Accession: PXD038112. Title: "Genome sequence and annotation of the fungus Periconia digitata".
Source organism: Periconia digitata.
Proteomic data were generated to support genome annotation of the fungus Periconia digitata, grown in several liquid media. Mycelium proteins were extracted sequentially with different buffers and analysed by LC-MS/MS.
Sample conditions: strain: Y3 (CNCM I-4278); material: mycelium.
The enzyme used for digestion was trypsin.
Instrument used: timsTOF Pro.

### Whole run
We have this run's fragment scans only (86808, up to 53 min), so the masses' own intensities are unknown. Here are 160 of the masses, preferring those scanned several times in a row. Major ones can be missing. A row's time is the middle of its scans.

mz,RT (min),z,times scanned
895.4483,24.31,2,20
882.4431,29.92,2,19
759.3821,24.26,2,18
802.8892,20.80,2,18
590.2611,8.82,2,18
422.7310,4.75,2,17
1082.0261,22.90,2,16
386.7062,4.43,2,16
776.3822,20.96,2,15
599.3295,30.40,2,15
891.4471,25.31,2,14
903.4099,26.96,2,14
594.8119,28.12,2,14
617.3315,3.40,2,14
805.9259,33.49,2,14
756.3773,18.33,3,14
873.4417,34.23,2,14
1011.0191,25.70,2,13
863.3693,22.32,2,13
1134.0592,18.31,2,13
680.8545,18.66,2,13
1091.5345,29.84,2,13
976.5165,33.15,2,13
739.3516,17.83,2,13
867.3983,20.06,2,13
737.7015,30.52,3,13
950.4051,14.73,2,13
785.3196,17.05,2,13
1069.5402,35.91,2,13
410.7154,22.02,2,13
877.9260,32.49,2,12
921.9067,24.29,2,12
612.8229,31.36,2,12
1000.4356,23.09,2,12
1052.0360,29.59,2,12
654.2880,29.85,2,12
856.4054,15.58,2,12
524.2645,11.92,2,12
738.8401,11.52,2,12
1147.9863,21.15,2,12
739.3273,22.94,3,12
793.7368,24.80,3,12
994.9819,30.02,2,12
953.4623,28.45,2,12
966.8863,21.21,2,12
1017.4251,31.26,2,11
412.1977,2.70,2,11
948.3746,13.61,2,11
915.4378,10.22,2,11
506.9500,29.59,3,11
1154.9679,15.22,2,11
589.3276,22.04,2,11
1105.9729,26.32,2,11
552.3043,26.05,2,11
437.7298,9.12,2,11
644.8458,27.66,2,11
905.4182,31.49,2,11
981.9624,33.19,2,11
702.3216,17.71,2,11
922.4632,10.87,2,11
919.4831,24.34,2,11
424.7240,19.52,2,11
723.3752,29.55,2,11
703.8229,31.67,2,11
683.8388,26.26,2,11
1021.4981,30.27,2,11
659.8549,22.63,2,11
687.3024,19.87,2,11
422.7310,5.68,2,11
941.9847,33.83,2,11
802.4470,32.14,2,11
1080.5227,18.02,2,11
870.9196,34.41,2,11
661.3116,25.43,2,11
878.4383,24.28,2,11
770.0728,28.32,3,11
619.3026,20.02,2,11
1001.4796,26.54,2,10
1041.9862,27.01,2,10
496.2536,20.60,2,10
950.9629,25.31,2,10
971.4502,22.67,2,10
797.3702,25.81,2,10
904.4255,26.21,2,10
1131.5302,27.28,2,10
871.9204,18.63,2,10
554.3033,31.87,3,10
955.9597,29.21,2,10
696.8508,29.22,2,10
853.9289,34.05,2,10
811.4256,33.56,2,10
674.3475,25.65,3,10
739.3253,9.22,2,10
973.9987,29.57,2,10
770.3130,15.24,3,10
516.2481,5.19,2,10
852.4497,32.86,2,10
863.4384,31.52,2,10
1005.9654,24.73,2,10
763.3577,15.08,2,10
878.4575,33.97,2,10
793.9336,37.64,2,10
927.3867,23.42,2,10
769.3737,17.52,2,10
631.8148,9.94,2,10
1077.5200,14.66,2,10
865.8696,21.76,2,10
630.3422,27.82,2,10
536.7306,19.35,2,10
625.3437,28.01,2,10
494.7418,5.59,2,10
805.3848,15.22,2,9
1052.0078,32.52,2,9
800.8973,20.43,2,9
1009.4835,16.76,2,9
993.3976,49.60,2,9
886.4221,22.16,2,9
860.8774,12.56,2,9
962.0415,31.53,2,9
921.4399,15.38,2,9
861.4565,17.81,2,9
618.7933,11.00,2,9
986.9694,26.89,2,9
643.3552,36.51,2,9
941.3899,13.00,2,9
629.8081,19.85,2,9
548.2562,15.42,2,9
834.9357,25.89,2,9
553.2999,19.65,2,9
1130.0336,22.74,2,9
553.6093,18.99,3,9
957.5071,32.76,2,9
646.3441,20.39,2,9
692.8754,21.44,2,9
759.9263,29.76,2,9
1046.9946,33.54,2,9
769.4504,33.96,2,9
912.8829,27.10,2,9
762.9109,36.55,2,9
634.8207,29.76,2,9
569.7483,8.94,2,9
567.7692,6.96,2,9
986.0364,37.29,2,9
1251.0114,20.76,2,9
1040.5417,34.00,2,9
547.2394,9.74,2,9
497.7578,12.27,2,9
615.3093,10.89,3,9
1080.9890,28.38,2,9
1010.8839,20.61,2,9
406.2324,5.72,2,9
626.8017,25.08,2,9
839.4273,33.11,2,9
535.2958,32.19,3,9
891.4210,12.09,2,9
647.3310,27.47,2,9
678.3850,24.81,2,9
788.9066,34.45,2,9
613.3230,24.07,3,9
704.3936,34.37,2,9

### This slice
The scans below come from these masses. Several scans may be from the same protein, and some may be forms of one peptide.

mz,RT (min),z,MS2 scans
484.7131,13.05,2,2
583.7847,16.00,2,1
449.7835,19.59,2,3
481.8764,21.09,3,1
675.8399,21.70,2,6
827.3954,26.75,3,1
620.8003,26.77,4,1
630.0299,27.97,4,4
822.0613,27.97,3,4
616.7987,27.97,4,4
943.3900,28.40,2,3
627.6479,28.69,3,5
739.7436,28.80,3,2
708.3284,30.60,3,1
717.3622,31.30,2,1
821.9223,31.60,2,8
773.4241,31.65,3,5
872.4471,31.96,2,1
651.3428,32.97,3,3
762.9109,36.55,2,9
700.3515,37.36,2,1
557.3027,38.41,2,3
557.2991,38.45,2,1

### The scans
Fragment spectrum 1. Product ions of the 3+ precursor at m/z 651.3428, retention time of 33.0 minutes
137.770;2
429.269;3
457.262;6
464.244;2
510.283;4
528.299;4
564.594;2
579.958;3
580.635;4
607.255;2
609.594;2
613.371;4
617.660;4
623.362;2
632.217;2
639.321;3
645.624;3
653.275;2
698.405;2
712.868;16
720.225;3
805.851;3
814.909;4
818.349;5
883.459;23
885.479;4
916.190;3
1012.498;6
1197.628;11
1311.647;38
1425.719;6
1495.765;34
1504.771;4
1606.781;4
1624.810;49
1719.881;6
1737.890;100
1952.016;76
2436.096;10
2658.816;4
Proposed peptides:
  TLLEAIDAIEPPSRPSDK, fairly confident, 90%
Protein: Elongation factor 1-alpha (PDIGIT_LOCUS6893, A0A9W4XJF6)
Interpreted peaks:
mz,ion
1737.890,y16
1952.016,precursor
1624.810,y15
1311.647,y12
1495.765,y14
883.459,y8
712.868,y13(2+)
1012.498,y9
457.262,b4
1719.881,y16-18
617.660,y17(3+)
528.299,b5
429.269,a4

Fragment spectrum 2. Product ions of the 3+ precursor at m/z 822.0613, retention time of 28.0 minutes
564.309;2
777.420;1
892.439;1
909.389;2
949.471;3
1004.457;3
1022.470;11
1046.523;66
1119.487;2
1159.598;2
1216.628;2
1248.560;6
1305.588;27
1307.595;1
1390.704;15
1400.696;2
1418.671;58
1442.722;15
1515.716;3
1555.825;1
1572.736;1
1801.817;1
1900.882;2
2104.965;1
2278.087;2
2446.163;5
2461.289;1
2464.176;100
Proposed peptides:
  SVEMHHTSLPEGLPGDNVGFNVK, confident, 99%
Protein: Elongation factor 1-alpha (PDIGIT_LOCUS6893, A0A9W4XJF6)
Interpreted peaks:
mz,ion
2464.176,precursor
1046.523,y10
1418.671,b13
1305.588,b12
1442.722,y14
1022.470,b9
1248.560,b11
1004.457,b9-18
949.471,y9
1515.716,b14
1159.598,y11
1216.628,y12
909.389,b8
2278.087,y21
1900.882,b18
564.309,y5
777.420,y7
1555.825,y15
892.439,y8
1572.736,b15
1801.817,b17
2104.965,b20

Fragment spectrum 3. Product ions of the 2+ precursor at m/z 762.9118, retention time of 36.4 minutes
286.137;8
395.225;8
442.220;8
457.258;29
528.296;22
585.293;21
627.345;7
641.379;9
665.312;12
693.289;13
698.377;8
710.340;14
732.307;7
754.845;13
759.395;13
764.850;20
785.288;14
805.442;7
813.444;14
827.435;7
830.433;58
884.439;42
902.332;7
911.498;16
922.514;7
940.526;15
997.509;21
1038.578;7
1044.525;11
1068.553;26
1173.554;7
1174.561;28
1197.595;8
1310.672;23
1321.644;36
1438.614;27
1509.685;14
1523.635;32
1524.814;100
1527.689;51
Compared with scan 1, this peptide measures about 427.20 Da lighter. Recurring here: that scan's b4 and b5. Shifted by that mass: scan 1's y9 to 585.293 (y5 here), y12 to 884.439 (y8 here), y14 to 1068.553 (y10 here), y15 to 1197.595 (y11 here), y16 to 1310.672 (y12 here).
Proposed peptides:
  TLLEAIDAIEPPSR, confident, 99%
Protein: Elongation factor 1-alpha (PDIGIT_LOCUS6893, A0A9W4XJF6)
Interpreted peaks:
mz,ion
1524.814,precursor
884.439,y8
457.258,b4
1068.553,y10
1310.672,y12
528.296,b5
585.293,y5
997.509,y9
940.526,b9
641.379,b6
1197.595,y11
698.377,y6
827.435,b8
922.514,b9-18

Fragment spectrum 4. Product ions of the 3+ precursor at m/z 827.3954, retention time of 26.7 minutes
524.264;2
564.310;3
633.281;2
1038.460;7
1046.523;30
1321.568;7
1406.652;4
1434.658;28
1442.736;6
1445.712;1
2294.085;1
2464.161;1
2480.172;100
Relative to scan 2, the neutral mass is about 16.00 Da heavier. The peaks in common include scan 2's y5, y10 and y14. Shifted by that mass: scan 2's b9 to 1038.460, b12 to 1321.568, b13 to 1434.658, y21 to 2294.085.
Proposed peptides:
  SVEM[Oxidation]HHTSLPEGLPGDNVGFNVK, tentative, 60%
Protein: Elongation factor 1-alpha (PDIGIT_LOCUS6893, A0A9W4XJF6), if the peptide is right
Interpreted peaks:
mz,ion
2480.172,precursor
1046.523,y10
1434.658,b13
1321.568,b12
1038.460,b9
1442.736,y14
564.310,y5
2294.085,y21

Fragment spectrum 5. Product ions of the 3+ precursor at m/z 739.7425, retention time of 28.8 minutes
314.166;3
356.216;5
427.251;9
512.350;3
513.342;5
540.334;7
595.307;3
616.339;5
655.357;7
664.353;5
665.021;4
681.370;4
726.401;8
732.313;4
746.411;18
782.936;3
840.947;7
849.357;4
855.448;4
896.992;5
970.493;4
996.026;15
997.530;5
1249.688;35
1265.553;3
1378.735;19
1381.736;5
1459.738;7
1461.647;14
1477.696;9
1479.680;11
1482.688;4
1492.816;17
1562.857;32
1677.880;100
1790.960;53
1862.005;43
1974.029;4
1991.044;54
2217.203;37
Proposed peptides:
  LLEAIDAIEPPSRPSDKPLR, fairly confident, 90%
Protein: Elongation factor 1-alpha (PDIGIT_LOCUS6893, A0A9W4XJF6)
Interpreted peaks:
mz,ion
1677.880,y15
1991.044,y18
1790.960,y16
1862.005,y17
2217.203,precursor
1249.688,y11
1562.857,y14
1378.735,y12
746.411,y13(2+)
996.026,y18(2+)
427.251,b4
726.401,b7
655.357,b6
540.334,b5
513.342,y4
356.216,b3
664.353,y18(3+)
616.339,y11-18(2+)
1974.029,y18-17

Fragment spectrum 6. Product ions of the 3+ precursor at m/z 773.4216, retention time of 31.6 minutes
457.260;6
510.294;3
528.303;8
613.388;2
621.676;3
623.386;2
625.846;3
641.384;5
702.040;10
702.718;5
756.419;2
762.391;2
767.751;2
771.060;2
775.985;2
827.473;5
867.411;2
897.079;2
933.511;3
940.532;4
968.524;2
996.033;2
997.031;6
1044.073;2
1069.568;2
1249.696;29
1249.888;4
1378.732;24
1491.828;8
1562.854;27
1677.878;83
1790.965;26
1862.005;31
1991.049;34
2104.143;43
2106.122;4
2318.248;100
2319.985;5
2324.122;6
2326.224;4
Relative to scan 5, this peptide measures about 101.04 Da heavier. The peaks in common include that scan's y11, y12, y14, y15, y16, y17, y18 and y18(2+). Shifted by that mass: scan 5's b3 to 457.260 (b4 here), b5 to 641.384 (b6 here).
Proposed peptides:
  TLLEAIDAIEPPSRPSDKPLR, fairly confident, 90%
Protein: Elongation factor 1-alpha (PDIGIT_LOCUS6893, A0A9W4XJF6)
Interpreted peaks:
mz,ion
2318.248,precursor
1677.878,y15
2104.143,y19
1991.049,y18
1862.005,y17
1249.696,y11
1562.854,y14
1790.965,y16
1378.732,y12
1491.828,y13
528.303,b5
457.260,b4
641.384,b6
940.532,b9
510.294,b5-18
1044.073,y19-17(2+)
996.033,y18(2+)
756.419,b7
623.386,b6-18
767.751,precursor-17(3+)
613.388,a6
1069.568,b10

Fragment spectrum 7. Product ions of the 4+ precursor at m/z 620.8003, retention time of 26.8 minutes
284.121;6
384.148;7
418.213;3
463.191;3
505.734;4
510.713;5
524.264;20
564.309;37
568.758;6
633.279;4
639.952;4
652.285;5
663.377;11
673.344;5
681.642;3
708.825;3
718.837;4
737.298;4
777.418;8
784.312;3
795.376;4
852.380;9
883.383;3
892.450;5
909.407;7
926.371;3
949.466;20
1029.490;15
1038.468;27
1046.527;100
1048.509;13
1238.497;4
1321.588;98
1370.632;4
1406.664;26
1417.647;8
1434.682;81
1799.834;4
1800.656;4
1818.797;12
Against scan 2, the neutral mass is about 16.01 Da heavier. Shared peaks include scan 2's y5, y7, y8, y9 and y10. Moved by the same mass: that scan's b9 to 1038.468, b12 to 1321.588, b13 to 1434.682.
Proposed peptides:
  SVEM[Oxidation]HHTSLPEGLPGDNVGFNVK, fairly confident, 95%
Protein: Elongation factor 1-alpha (PDIGIT_LOCUS6893, A0A9W4XJF6)
Interpreted peaks:
mz,ion
1046.527,y10
1321.588,b12
1434.682,b13
564.309,y5
1038.468,b9
1406.664,a13
949.466,y9
1029.490,y10-17
663.377,y6
852.380,b16(2+)
777.418,y7
909.407,b17(2+)
384.148,internal-PGDN
284.121,internal-PEG
652.285,b12-18(2+)
673.344,y13(2+)
892.450,y8
1799.834,b17-18
737.298,b6
463.191,b4
708.825,b13-18(2+)

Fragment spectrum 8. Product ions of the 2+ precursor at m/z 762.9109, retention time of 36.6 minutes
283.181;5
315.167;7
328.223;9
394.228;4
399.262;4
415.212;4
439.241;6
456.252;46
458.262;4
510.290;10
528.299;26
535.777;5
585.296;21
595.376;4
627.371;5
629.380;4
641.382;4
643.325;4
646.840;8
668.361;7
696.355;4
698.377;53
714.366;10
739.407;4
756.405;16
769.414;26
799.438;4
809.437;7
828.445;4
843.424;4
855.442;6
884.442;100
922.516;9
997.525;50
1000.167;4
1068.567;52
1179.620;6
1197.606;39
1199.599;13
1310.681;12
The same precursor as scan 3 and at about the same time. The peaks in common include that scan's b6, y5, y6, y8, y9, y10, y11 and y12.
Proposed peptides:
  TLLEAIDAIEPPSR, confident, 99%
Protein: Elongation factor 1-alpha (PDIGIT_LOCUS6893, A0A9W4XJF6)
Interpreted peaks:
mz,ion
884.442,y8
698.377,y6
1068.567,y10
997.525,y9
456.252,y4
1197.606,y11
528.299,b5
769.414,y7
585.296,y5
756.405,b7
1310.681,y12
510.290,b5-18
922.516,b9-18
328.223,b3
646.840,y12-18(2+)
809.437,b8-18
641.382,b6

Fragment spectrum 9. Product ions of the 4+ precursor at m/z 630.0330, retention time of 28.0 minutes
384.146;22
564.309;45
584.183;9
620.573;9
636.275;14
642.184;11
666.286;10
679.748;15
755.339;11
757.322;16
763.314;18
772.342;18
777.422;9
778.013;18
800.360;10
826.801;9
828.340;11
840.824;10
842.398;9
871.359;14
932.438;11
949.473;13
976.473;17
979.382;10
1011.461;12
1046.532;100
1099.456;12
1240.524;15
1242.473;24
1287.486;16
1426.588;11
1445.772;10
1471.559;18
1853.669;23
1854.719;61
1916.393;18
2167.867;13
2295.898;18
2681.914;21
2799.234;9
Proposed peptides:
  SVEMHHTSLPEGLPGDNVGFNVK with an iron(III) ion in place of three protons (+52.911 Da) (unlocalised), tentative, 40%
Protein: Elongation factor 1-alpha (PDIGIT_LOCUS6893, A0A9W4XJF6), if the peptide is right
Interpreted peaks:
mz,ion
1046.532,y10
1854.719,b17
564.309,y5
1471.559,b13
679.748,b12(2+)
949.473,y9
932.438,y9-17
777.422,y7

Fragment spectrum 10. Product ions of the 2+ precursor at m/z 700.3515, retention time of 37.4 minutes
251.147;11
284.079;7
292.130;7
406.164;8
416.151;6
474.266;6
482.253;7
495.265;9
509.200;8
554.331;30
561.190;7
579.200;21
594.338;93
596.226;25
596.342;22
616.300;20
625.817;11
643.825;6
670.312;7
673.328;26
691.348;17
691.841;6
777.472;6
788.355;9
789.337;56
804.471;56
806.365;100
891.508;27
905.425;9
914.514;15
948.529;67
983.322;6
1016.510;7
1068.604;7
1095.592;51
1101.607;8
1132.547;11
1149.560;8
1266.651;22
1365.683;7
Proposed peptides:
  HIPFVPISGFNGD, confident, 99%
Protein: Elongation factor 1-alpha (PDIGIT_LOCUS6893, A0A9W4XJF6)
Interpreted peaks:
mz,ion
806.365,y8
594.338,b5
948.529,b9
789.337,y8-17
804.471,b7
1095.592,b10
554.331,internal-PFVPI
891.508,b8
596.226,y6
1266.651,b12
579.200,y6-17
691.348,precursor-18(2+)
1132.547,y11-17
251.147,b2
905.425,y9
788.355,y8-18
495.265,b4
1149.560,y11
509.200,y5
292.130,internal-SGF
691.841,precursor-17(2+)

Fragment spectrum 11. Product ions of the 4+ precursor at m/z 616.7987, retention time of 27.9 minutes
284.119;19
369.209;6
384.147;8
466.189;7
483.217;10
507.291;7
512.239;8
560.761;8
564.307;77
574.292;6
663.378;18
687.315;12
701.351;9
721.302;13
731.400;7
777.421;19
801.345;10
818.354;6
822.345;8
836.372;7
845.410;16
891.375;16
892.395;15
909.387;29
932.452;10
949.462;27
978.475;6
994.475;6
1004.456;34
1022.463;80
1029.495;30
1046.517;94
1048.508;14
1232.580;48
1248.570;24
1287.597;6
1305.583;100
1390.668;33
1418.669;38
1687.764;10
Same neutral mass as scan 2, at another charge and at about the same time. Shared peaks include scan 2's b9, b11, b12, b13, y5, y7, y9 and y10.
Proposed peptides:
  SVEMHHTSLPEGLPGDNVGFNVK, confident, 99%
Protein: Elongation factor 1-alpha (PDIGIT_LOCUS6893, A0A9W4XJF6)
Interpreted peaks:
mz,ion
1305.583,b12
1046.517,y10
1022.463,b9
564.307,y5
1418.669,b13
1004.456,b9-18
1390.668,a13
1029.495,y10-17
909.387,b8
949.462,y9
1248.570,b11
777.421,y7
663.378,y6
891.375,b8-18
892.395,b17-18(2+)
721.302,b6
1687.764,b16
483.217,internal-PGDNV
932.452,y9-17
384.147,internal-PGDN
822.345,b7
507.291,y4
994.475,a9

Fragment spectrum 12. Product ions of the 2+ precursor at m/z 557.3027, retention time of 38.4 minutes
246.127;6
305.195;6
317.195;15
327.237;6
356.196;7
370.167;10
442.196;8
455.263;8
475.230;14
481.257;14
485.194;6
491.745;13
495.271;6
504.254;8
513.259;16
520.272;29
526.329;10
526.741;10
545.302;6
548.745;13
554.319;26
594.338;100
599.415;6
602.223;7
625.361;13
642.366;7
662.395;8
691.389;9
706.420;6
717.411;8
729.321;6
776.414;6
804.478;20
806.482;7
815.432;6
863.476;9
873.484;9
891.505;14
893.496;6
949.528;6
Compared with scan 10, this peptide measures about 286.10 Da lighter. Shared peaks include scan 10's b4, b5, b7 and b8. Moved by the same mass: scan 10's y8 to 520.272 (y5 here), y11 to 863.476 (y8 here).
Proposed peptides:
  HIPFVPISGF, confident, 99%
Protein: Elongation factor 1-alpha (PDIGIT_LOCUS6893, A0A9W4XJF6)
Interpreted peaks:
mz,ion
594.338,b5
520.272,y5
804.478,b7
891.505,b8
873.484,b8-18
691.389,b6
863.476,y8
495.271,b4

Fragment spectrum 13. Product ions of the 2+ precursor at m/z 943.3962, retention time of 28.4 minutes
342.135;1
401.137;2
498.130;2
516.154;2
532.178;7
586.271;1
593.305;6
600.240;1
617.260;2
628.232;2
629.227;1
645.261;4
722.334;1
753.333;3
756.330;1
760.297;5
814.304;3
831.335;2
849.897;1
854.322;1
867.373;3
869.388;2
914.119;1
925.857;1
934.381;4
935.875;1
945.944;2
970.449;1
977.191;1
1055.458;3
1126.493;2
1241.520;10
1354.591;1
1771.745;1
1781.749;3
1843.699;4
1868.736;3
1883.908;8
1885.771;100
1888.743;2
Proposed peptides:
  NGDNMIDASTNC[Carbamidomethyl]PWYK, confident, 99%
Protein: Elongation factor 1-alpha (PDIGIT_LOCUS6893, A0A9W4XJF6)
Interpreted peaks:
mz,ion
1885.771,precursor
1241.520,y10
532.178,b5
593.305,y4
760.297,b7
934.381,precursor-18(2+)
645.261,b6
1055.458,y8
753.333,y5
867.373,y6
814.304,b8-17
628.232,b6-17
401.137,b4
1126.493,y9
831.335,b8
1354.591,y11
1771.745,y15

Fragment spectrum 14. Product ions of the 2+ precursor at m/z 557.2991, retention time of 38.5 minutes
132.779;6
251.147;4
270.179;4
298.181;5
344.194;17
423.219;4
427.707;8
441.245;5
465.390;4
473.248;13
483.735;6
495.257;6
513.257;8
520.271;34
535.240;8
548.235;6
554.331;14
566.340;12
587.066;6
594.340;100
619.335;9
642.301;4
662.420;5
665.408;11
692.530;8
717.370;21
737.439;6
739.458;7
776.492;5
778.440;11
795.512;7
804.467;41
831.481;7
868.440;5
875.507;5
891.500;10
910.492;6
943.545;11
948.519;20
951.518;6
Same precursor as scan 12 and at about the same time. Shared peaks include scan 12's b7, b8 and y5.
Proposed peptides:
  HIPFVPISGF, confident, 99%
Protein: Elongation factor 1-alpha (PDIGIT_LOCUS6893, A0A9W4XJF6)
Interpreted peaks:
mz,ion
804.467,b7
520.271,y5
948.519,b9
344.194,internal-PFV
554.331,internal-PFVPI
891.500,b8
619.335,y6
441.245,internal-PFVP
251.147,b2
423.219,y4

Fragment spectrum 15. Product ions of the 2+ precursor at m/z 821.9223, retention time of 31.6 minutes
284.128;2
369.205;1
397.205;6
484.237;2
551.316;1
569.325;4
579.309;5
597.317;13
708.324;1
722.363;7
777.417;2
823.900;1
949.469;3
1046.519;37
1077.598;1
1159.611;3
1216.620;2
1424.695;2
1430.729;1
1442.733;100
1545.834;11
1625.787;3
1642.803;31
Relative to scan 2, the neutral mass is about 821.33 Da lighter. Shared peaks include scan 2's y7, y9, y10, y11, y12 and y14.
Proposed peptides:
  SLPEGLPGDNVGFNVK, fairly confident, 90%
Protein: Elongation factor 1-alpha (PDIGIT_LOCUS6893, A0A9W4XJF6)
Interpreted peaks:
mz,ion
1442.733,y14
1046.519,y10
597.317,b6
397.205,internal-LPEG
579.309,b6-18
569.325,a6
1159.611,y11
949.469,y9
484.237,b5
1424.695,y14-18
1216.620,y12
777.417,y7

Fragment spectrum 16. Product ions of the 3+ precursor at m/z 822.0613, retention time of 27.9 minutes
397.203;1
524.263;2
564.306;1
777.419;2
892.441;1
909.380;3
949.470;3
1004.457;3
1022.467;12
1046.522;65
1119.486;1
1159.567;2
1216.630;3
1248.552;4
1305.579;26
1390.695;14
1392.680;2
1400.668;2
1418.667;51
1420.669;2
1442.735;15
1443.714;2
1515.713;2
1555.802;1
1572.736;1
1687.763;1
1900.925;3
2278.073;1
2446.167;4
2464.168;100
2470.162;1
Same precursor as scan 2 and at about the same time. Shared peaks include that scan's y7, y8, y9, y10, y12, y14, y15 and y21.
Proposed peptides:
  SVEMHHTSLPEGLPGDNVGFNVK, confident, 99%
Protein: Elongation factor 1-alpha (PDIGIT_LOCUS6893, A0A9W4XJF6)
Interpreted peaks:
mz,ion
2464.168,precursor
1046.522,y10
1418.667,b13
1305.579,b12
1442.735,y14
1022.467,b9
1248.552,b11
949.470,y9
1004.457,b9-18
909.380,b8
1216.630,y12
1515.713,b14
1400.668,b13-18
777.419,y7
564.306,y5
2278.073,y21
397.203,internal-LPEG
892.441,y8
1555.802,y15
1572.736,b15
1687.763,b16

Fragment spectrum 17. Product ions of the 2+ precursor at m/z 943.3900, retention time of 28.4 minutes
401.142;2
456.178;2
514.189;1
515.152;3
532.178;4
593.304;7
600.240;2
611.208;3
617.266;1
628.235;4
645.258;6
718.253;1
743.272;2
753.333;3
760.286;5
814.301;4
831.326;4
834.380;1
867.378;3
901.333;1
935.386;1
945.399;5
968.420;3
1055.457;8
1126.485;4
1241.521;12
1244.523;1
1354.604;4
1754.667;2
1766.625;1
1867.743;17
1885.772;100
The same precursor as scan 13 and at about the same time. Recurring here: scan 13's b8, y4, y5, y6, y8, y9, y10 and y11.
Proposed peptides:
  NGDNMIDASTNC[Carbamidomethyl]PWYK, confident, 99%
Protein: Elongation factor 1-alpha (PDIGIT_LOCUS6893, A0A9W4XJF6)
Interpreted peaks:
mz,ion
1885.772,precursor
1241.521,y10
1055.457,y8
593.304,y4
645.258,b6
760.286,b7
628.235,b6-17
1354.604,y11
532.178,b5
831.326,b8
814.301,b8-17
1126.485,y9
968.420,y7
867.378,y6
515.152,b5-17
753.333,y5
401.142,b4
743.272,b7-17
901.333,b9-17
617.266,a6

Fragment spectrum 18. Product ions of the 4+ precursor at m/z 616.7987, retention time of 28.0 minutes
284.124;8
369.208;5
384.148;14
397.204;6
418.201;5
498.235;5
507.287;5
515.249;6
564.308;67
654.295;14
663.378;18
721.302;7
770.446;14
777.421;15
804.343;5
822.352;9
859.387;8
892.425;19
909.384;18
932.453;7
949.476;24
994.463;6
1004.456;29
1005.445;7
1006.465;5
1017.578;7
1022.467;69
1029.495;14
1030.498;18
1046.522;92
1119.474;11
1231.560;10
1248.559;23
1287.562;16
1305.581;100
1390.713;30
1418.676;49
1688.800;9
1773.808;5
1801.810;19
Same precursor as scan 11 and at about the same time. Recurring here: scan 11's b12, b13, y4, y5, y6, y7, y9 and y10.
Proposed peptides:
  SVEMHHTSLPEGLPGDNVGFNVK, confident, 99%
Protein: Elongation factor 1-alpha (PDIGIT_LOCUS6893, A0A9W4XJF6)
Interpreted peaks:
mz,ion
1305.581,b12
1046.522,y10
1022.467,b9
564.308,y5
1418.676,b13
1004.456,b9-18
949.476,y9
1248.559,b11
1801.810,b17
909.384,b8
663.378,y6
1287.562,b12-18
777.421,y7
384.148,internal-PGDN
1029.495,y10-17
822.352,b7
284.124,internal-PEG
721.302,b6
515.249,y10-17(2+)
397.204,internal-LPEG
804.343,b7-18
507.287,y4
1773.808,a17

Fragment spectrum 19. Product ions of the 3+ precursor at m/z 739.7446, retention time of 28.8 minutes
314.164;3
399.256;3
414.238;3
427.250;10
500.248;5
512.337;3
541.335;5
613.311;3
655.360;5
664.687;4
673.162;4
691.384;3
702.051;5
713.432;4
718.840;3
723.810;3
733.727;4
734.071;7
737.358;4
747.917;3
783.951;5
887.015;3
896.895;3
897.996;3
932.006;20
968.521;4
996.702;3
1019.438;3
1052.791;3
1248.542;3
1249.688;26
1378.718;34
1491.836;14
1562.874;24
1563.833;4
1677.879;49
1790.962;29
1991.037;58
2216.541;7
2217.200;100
The same precursor as scan 5 and at about the same time. The peaks in common include that scan's b4, b6, y11, y12, y15, y16 and y18.
Proposed peptides:
  LLEAIDAIEPPSRPSDKPLR, fairly confident, 90%
Protein: Elongation factor 1-alpha (PDIGIT_LOCUS6893, A0A9W4XJF6)
Interpreted peaks:
mz,ion
2217.200,precursor
1991.037,y18
1677.879,y15
1378.718,y12
1790.962,y16
1249.688,y11
1491.836,y13
427.250,b4
734.071,precursor-17(3+)
655.360,b6
968.521,b9
733.727,precursor-18(3+)
399.256,a4

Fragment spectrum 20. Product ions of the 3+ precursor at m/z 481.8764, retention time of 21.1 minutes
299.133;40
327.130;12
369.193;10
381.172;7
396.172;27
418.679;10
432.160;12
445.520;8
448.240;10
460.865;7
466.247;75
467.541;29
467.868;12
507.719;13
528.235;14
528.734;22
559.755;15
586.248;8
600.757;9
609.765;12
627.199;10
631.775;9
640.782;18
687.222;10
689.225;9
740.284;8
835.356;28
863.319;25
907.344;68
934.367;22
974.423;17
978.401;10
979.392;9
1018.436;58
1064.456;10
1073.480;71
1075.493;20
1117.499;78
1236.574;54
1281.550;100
Proposed peptides:
  YYVTVIDAPGHR, carrying an iron(III) ion in place of three protons (+52.911 Da) at an undetermined site, fairly confident, 90%
Protein: Elongation factor 1-alpha (PDIGIT_LOCUS6893, A0A9W4XJF6)
Interpreted peaks:
mz,ion
1117.499,y10
466.247,y4
907.344,b7
1018.436,y9
640.782,y11(2+)
327.130,b2
369.193,y3
687.222,y6-18
448.240,y4-18
631.775,y11-18(2+)

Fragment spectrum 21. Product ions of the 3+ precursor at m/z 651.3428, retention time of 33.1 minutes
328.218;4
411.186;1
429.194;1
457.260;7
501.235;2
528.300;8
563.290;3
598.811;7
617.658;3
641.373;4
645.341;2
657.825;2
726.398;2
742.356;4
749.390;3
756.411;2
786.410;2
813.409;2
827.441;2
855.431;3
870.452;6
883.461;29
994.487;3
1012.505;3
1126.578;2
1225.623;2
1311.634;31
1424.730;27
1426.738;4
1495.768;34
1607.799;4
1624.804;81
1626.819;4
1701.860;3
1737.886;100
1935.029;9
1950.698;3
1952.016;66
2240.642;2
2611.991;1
Same precursor as scan 1 and at about the same time. The peaks in common include scan 1's b5, y8, y9, y12, y14, y15, y16 and y17(3+).
Proposed peptides:
  TLLEAIDAIEPPSRPSDK, confident, 99%
Protein: Elongation factor 1-alpha (PDIGIT_LOCUS6893, A0A9W4XJF6)
Interpreted peaks:
mz,ion
1737.886,y16
1624.804,y15
1952.016,precursor
1495.768,y14
1311.634,y12
883.461,y8
1424.730,y13
528.300,b5
457.260,b4
598.811,y11(2+)
328.218,b3
641.373,b6
1607.799,y15-17
994.487,y9-18
617.658,y17(3+)
1012.505,y9
563.290,y10(2+)
756.411,b7
645.341,precursor-18(3+)
827.441,b8
786.410,y7
429.194,y4-17
411.186,internal-EPPS

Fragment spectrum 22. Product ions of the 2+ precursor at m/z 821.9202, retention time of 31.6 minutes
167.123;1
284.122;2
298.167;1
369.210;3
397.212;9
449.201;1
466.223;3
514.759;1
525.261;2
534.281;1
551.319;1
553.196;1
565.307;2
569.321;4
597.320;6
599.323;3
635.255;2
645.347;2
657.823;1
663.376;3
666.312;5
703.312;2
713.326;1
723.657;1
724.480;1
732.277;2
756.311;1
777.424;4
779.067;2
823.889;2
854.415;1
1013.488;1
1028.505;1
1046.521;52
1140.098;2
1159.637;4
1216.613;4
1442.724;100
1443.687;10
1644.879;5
The same precursor as scan 15 and at about the same time. The peaks in common include that scan's b6, y7, y10, y12 and y14.
Proposed peptides:
  SLPEGLPGDNVGFNVK, fairly confident, 90%
Protein: Elongation factor 1-alpha (PDIGIT_LOCUS6893, A0A9W4XJF6)
Interpreted peaks:
mz,ion
1442.724,y14
1046.521,y10
597.320,b6
1216.613,y12
777.424,y7
466.223,b5-18
663.376,y6
284.122,internal-PEG
1028.505,y10-18
514.759,y10-18(2+)

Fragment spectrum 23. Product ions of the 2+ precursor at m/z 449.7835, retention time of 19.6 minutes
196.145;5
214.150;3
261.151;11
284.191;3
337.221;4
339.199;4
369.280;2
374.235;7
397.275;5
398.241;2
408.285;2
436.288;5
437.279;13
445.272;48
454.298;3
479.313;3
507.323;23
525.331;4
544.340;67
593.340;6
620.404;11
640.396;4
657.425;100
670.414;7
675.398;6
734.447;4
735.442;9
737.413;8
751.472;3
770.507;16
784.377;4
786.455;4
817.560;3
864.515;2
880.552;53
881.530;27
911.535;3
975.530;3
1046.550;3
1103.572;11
Proposed peptides:
  QIIVAINK, confident, 99%
Protein: Elongation factor 1-alpha (PDIGIT_LOCUS6893, A0A9W4XJF6)
Interpreted peaks:
mz,ion
657.425,y6
544.340,y5
445.272,y4
507.323,b5-18
770.507,y7
261.151,y2
620.404,b6-18
735.442,b7-17
374.235,y3
397.275,internal-IIVA
436.288,b4-18
734.447,b7-18
640.396,y6-17
337.221,b3-18
525.331,b5
214.150,a2
454.298,b4

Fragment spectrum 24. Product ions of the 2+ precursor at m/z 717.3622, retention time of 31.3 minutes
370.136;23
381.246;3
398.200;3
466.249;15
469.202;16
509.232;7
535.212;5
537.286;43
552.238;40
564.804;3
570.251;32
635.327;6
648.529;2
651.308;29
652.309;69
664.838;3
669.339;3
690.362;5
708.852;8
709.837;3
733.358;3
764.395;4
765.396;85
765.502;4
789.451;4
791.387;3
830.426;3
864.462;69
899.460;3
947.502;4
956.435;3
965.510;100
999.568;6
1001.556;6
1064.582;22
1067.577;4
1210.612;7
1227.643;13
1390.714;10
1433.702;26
Proposed peptides:
  [Carbamyl]-YYVTVIDAPGHR, fairly confident, 90%
Protein: Elongation factor 1-alpha (PDIGIT_LOCUS6893, A0A9W4XJF6)
Interpreted peaks:
mz,ion
965.510,y9
765.396,y7
864.462,y8
652.309,y6
537.286,y5
552.238,b4-18
570.251,b4
651.308,b5-18
1433.702,precursor
370.136,b2
1064.582,y10
469.202,b3
466.249,y4
1227.643,y11
708.852,precursor-17(2+)
1210.612,y11-17
764.395,b6-18
947.502,y9-18

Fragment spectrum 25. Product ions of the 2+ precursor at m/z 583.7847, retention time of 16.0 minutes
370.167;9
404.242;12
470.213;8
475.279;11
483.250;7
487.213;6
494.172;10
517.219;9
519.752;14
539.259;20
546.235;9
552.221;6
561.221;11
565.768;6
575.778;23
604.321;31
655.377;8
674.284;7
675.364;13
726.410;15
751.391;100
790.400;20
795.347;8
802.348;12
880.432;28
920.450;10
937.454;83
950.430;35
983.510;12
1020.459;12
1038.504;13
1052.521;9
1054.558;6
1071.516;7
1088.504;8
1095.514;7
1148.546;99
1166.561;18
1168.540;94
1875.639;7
Proposed peptides:
  AGTGEFEAGISK, confident, 99%
Protein: Elongation factor 1-alpha (PDIGIT_LOCUS6893, A0A9W4XJF6)
Interpreted peaks:
mz,ion
751.391,y7
937.454,y9
604.321,y6
880.432,y8
539.259,y11-18(2+)
1166.561,precursor
519.752,y10(2+)
1038.504,y10
1020.459,b11
802.348,b9-18
404.242,y4
475.279,y5
920.450,y9-17
1095.514,y11
674.284,b7-18

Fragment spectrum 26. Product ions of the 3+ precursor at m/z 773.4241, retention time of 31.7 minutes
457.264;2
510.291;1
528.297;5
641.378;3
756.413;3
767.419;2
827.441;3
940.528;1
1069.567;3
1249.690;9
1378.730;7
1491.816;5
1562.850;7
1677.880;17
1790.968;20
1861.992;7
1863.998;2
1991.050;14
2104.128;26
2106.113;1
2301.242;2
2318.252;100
Same precursor as scan 6 and at about the same time. The peaks in common include scan 6's y12, y13, y14, y15, y16, y17, y18 and y19.
Proposed peptides:
  TLLEAIDAIEPPSRPSDKPLR, fairly confident, 90%
Protein: Elongation factor 1-alpha (PDIGIT_LOCUS6893, A0A9W4XJF6)
Interpreted peaks:
mz,ion
2318.252,precursor
2104.128,y19
1790.968,y16
1677.880,y15
1991.050,y18
1249.690,y11
1562.850,y14
1378.730,y12
1861.992,y17
1491.816,y13
528.297,b5
756.413,b7
1069.567,b10
827.441,b8
641.378,b6
457.264,b4
767.419,precursor-18(3+)
940.528,b9
510.291,b5-18

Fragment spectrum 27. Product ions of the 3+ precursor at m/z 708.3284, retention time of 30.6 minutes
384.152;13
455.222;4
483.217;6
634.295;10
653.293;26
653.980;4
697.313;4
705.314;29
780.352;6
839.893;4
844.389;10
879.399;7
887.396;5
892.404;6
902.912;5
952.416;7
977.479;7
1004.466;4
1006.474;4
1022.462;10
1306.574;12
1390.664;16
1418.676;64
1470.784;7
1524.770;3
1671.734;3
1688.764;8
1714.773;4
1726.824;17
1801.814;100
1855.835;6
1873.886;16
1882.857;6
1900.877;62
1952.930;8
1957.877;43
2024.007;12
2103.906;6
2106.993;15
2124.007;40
Against scan 2, this peptide measures about 341.20 Da lighter. Shared peaks include scan 2's b9, b13, b17 and b18. Moved by the same mass: that scan's y10 to 705.314 (y7 here).
Proposed peptides:
  SVEMHHTSLPEGLPGDNVGF, fairly confident, 90%
Protein: Elongation factor 1-alpha (PDIGIT_LOCUS6893, A0A9W4XJF6)
Interpreted peaks:
mz,ion
1801.814,b17
1418.676,b13
1900.877,b18
1957.877,b19
705.314,y7
653.293,b12(2+)
1390.664,a13
384.152,internal-PGDN
1022.462,b9
844.389,b16(2+)
483.217,internal-PGDNV
892.404,b17-18(2+)
1882.857,b18-18
1004.466,y10

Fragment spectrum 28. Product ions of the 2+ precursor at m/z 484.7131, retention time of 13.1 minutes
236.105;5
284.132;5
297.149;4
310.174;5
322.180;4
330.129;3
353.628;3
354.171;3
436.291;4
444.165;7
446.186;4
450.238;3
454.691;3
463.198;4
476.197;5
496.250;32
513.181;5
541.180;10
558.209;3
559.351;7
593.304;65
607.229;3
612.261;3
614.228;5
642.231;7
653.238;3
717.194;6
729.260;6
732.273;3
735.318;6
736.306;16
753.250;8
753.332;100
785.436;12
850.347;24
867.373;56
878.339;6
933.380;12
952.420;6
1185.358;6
Against scan 17, this peptide measures about 917.35 Da lighter. Recurring here: scan 17's y4, y5 and y6.
Proposed peptides:
  TNC[Carbamidomethyl]PWYK, confident, 99%
Protein: Elongation factor 1-alpha (PDIGIT_LOCUS6893, A0A9W4XJF6)
Interpreted peaks:
mz,ion
753.332,y5
593.304,y4
867.373,y6
496.250,y3
850.347,y6-17
736.306,y5-17
642.231,b5-17
444.165,internal-C[Carbamidomethyl]PW
310.174,y2
476.197,precursor-17(2+)
607.229,internal-C[Carbamidomethyl]PWY
558.209,internal-NC[Carbamidomethyl]PW

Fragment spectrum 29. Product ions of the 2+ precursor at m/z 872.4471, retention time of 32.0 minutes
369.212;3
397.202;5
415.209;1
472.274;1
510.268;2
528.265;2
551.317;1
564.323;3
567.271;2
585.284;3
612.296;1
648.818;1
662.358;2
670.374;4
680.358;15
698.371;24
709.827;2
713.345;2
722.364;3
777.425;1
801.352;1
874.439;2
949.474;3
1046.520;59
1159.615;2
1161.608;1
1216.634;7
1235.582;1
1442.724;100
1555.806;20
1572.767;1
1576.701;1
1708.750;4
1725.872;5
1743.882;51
Against scan 15, the neutral mass is about 101.05 Da heavier. The peaks in common include scan 15's y7, y9, y10, y11, y12 and y14. Shifted by that mass: that scan's b5 to 585.284 (b6 here), b6 to 698.371 (b7 here).
Proposed peptides:
  TSLPEGLPGDNVGFNVK, confident, 99%
Protein: Elongation factor 1-alpha (PDIGIT_LOCUS6893, A0A9W4XJF6)
Interpreted peaks:
mz,ion
1442.724,y14
1046.520,y10
1743.882,precursor
698.371,b7
1555.806,y15
680.358,b7-18
1216.634,y12
670.374,a7
949.474,y9
585.284,b6
567.271,b6-18
1159.615,y11
874.439,y8-18
528.265,b5
713.345,y14-17(2+)
777.425,y7

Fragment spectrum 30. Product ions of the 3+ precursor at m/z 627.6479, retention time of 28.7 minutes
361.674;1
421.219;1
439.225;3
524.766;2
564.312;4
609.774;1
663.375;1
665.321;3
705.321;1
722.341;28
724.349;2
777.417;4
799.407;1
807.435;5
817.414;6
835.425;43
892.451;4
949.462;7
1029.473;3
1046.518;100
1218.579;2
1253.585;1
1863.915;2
Against scan 29, this peptide measures about 137.04 Da heavier. The peaks in common include that scan's y7, y9 and y10. Moved by the same mass: that scan's b5 to 665.321 (b6 here), b6 to 722.341 (b7 here), b7 to 835.425 (b8 here).
Proposed peptides:
  HTSLPEGLPGDNVGFNVK, confident, 99%
Protein: Elongation factor 1-alpha (PDIGIT_LOCUS6893, A0A9W4XJF6)
Interpreted peaks:
mz,ion
1046.518,y10
835.425,b8
722.341,b7
949.462,y9
817.414,b8-18
807.435,a8
777.417,y7
564.312,y5
892.451,y8
1029.473,y10-17
665.321,b6
439.225,b4
1218.579,b12
663.375,y6
361.674,b7(2+)
421.219,b4-18

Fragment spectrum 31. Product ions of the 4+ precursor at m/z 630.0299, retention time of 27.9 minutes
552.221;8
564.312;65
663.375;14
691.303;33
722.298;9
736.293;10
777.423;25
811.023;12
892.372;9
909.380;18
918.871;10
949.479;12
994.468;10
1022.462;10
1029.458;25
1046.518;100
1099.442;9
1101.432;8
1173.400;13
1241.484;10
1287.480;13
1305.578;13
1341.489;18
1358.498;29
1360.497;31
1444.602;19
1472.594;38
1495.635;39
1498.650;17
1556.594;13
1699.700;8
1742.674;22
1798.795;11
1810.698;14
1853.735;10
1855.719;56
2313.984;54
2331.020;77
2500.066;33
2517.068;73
Proposed peptides:
  SVEMHHTSLPEGLPGDNVGFNVK plus an iron(III) ion in place of three protons (+52.911 Da), site not determined, tentative, 40%
Protein: Elongation factor 1-alpha (PDIGIT_LOCUS6893, A0A9W4XJF6), if the peptide is right
Interpreted peaks:
mz,ion
1046.518,y10
2331.020,y21
564.312,y5
2313.984,y21-17
1495.635,y14
1358.498,b12
777.423,y7
909.380,b8
663.375,y6
949.479,y9
736.293,b13(2+)
918.871,b17-18(2+)
994.468,a9
1022.462,b9

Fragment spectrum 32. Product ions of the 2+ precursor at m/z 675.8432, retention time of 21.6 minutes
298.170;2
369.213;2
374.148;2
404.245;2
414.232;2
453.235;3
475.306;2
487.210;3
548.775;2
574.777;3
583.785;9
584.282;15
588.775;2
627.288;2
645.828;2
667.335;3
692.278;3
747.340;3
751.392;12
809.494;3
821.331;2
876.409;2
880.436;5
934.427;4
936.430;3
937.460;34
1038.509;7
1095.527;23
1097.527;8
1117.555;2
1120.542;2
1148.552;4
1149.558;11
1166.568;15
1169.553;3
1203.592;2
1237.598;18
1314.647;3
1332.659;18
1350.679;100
Relative to scan 25, this peptide measures about 184.12 Da heavier. Shared peaks include that scan's y4, y7, y8, y9, y10 and y11.
Proposed peptides:
  IAAGTGEFEAGISK, confident, 99%
Protein: Elongation factor 1-alpha (PDIGIT_LOCUS6893, A0A9W4XJF6)
Interpreted peaks:
mz,ion
1350.679,precursor
937.460,y9
1095.527,y11
1237.598,y13
1166.568,y12
751.392,y7
583.785,y12(2+)
1038.509,y10
880.436,y8
1148.552,y12-18
574.777,y12-18(2+)
667.335,precursor-17(2+)
876.409,b9
1117.555,b12
414.232,b5
404.245,y4

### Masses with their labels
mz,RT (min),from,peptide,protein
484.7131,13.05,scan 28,TNC[Carbamidomethyl]PWYK,Elongation factor 1-alpha (A0A9W4XJF6)
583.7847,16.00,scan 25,AGTGEFEAGISK,Elongation factor 1-alpha (A0A9W4XJF6)
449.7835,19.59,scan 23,QIIVAINK,Elongation factor 1-alpha (A0A9W4XJF6)
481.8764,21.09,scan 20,"YYVTVIDAPGHR plus an iron(III) ion in place of three protons (+52.911 Da), site not determined",Elongation factor 1-alpha (A0A9W4XJF6)
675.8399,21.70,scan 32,IAAGTGEFEAGISK,Elongation factor 1-alpha (A0A9W4XJF6)
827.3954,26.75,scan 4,SVEM[Oxidation]HHTSLPEGLPGDNVGFNVK (uncertain),"Elongation factor 1-alpha (A0A9W4XJF6), if the peptide is right"
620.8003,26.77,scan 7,SVEM[Oxidation]HHTSLPEGLPGDNVGFNVK,Elongation factor 1-alpha (A0A9W4XJF6)
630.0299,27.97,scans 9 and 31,"SVEMHHTSLPEGLPGDNVGFNVK plus an iron(III) ion in place of three protons (+52.911 Da), site not determined (only a guess)","Elongation factor 1-alpha (A0A9W4XJF6), if the peptide is right"
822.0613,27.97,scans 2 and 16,SVEMHHTSLPEGLPGDNVGFNVK,Elongation factor 1-alpha (A0A9W4XJF6)
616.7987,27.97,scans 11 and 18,SVEMHHTSLPEGLPGDNVGFNVK,Elongation factor 1-alpha (A0A9W4XJF6)
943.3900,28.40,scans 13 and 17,NGDNMIDASTNC[Carbamidomethyl]PWYK,Elongation factor 1-alpha (A0A9W4XJF6)
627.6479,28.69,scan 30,HTSLPEGLPGDNVGFNVK,Elongation factor 1-alpha (A0A9W4XJF6)
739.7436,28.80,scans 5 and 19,LLEAIDAIEPPSRPSDKPLR,Elongation factor 1-alpha (A0A9W4XJF6)
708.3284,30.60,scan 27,SVEMHHTSLPEGLPGDNVGF,Elongation factor 1-alpha (A0A9W4XJF6)
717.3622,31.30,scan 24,[Carbamyl]-YYVTVIDAPGHR,Elongation factor 1-alpha (A0A9W4XJF6)
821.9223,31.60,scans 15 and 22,SLPEGLPGDNVGFNVK,Elongation factor 1-alpha (A0A9W4XJF6)
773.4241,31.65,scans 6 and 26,TLLEAIDAIEPPSRPSDKPLR,Elongation factor 1-alpha (A0A9W4XJF6)
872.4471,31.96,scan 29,TSLPEGLPGDNVGFNVK,Elongation factor 1-alpha (A0A9W4XJF6)
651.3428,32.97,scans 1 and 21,TLLEAIDAIEPPSRPSDK,Elongation factor 1-alpha (A0A9W4XJF6)
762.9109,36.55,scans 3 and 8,TLLEAIDAIEPPSR,Elongation factor 1-alpha (A0A9W4XJF6)
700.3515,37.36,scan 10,HIPFVPISGFNGD,Elongation factor 1-alpha (A0A9W4XJF6)
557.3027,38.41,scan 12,HIPFVPISGF,Elongation factor 1-alpha (A0A9W4XJF6)
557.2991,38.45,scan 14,HIPFVPISGF,Elongation factor 1-alpha (A0A9W4XJF6)

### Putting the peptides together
- Scans 1, 2, 3, 5, 6, 7, 8, 10, 11, 12, 13, 14, 15, 16, 17, 18, 19, 20, 21, 22, 23, 24, 25, 26, 27, 28, 29, 30 and 32: 17 peptides of Elongation factor 1-alpha (PDIGIT_LOCUS6893, A0A9W4XJF6). These scans cover residues 85-96, 116-129, 147-154, 185-210, 224-244 and 288-310 of its 457 residues. Scans 4, 9 and 31 may belong here too.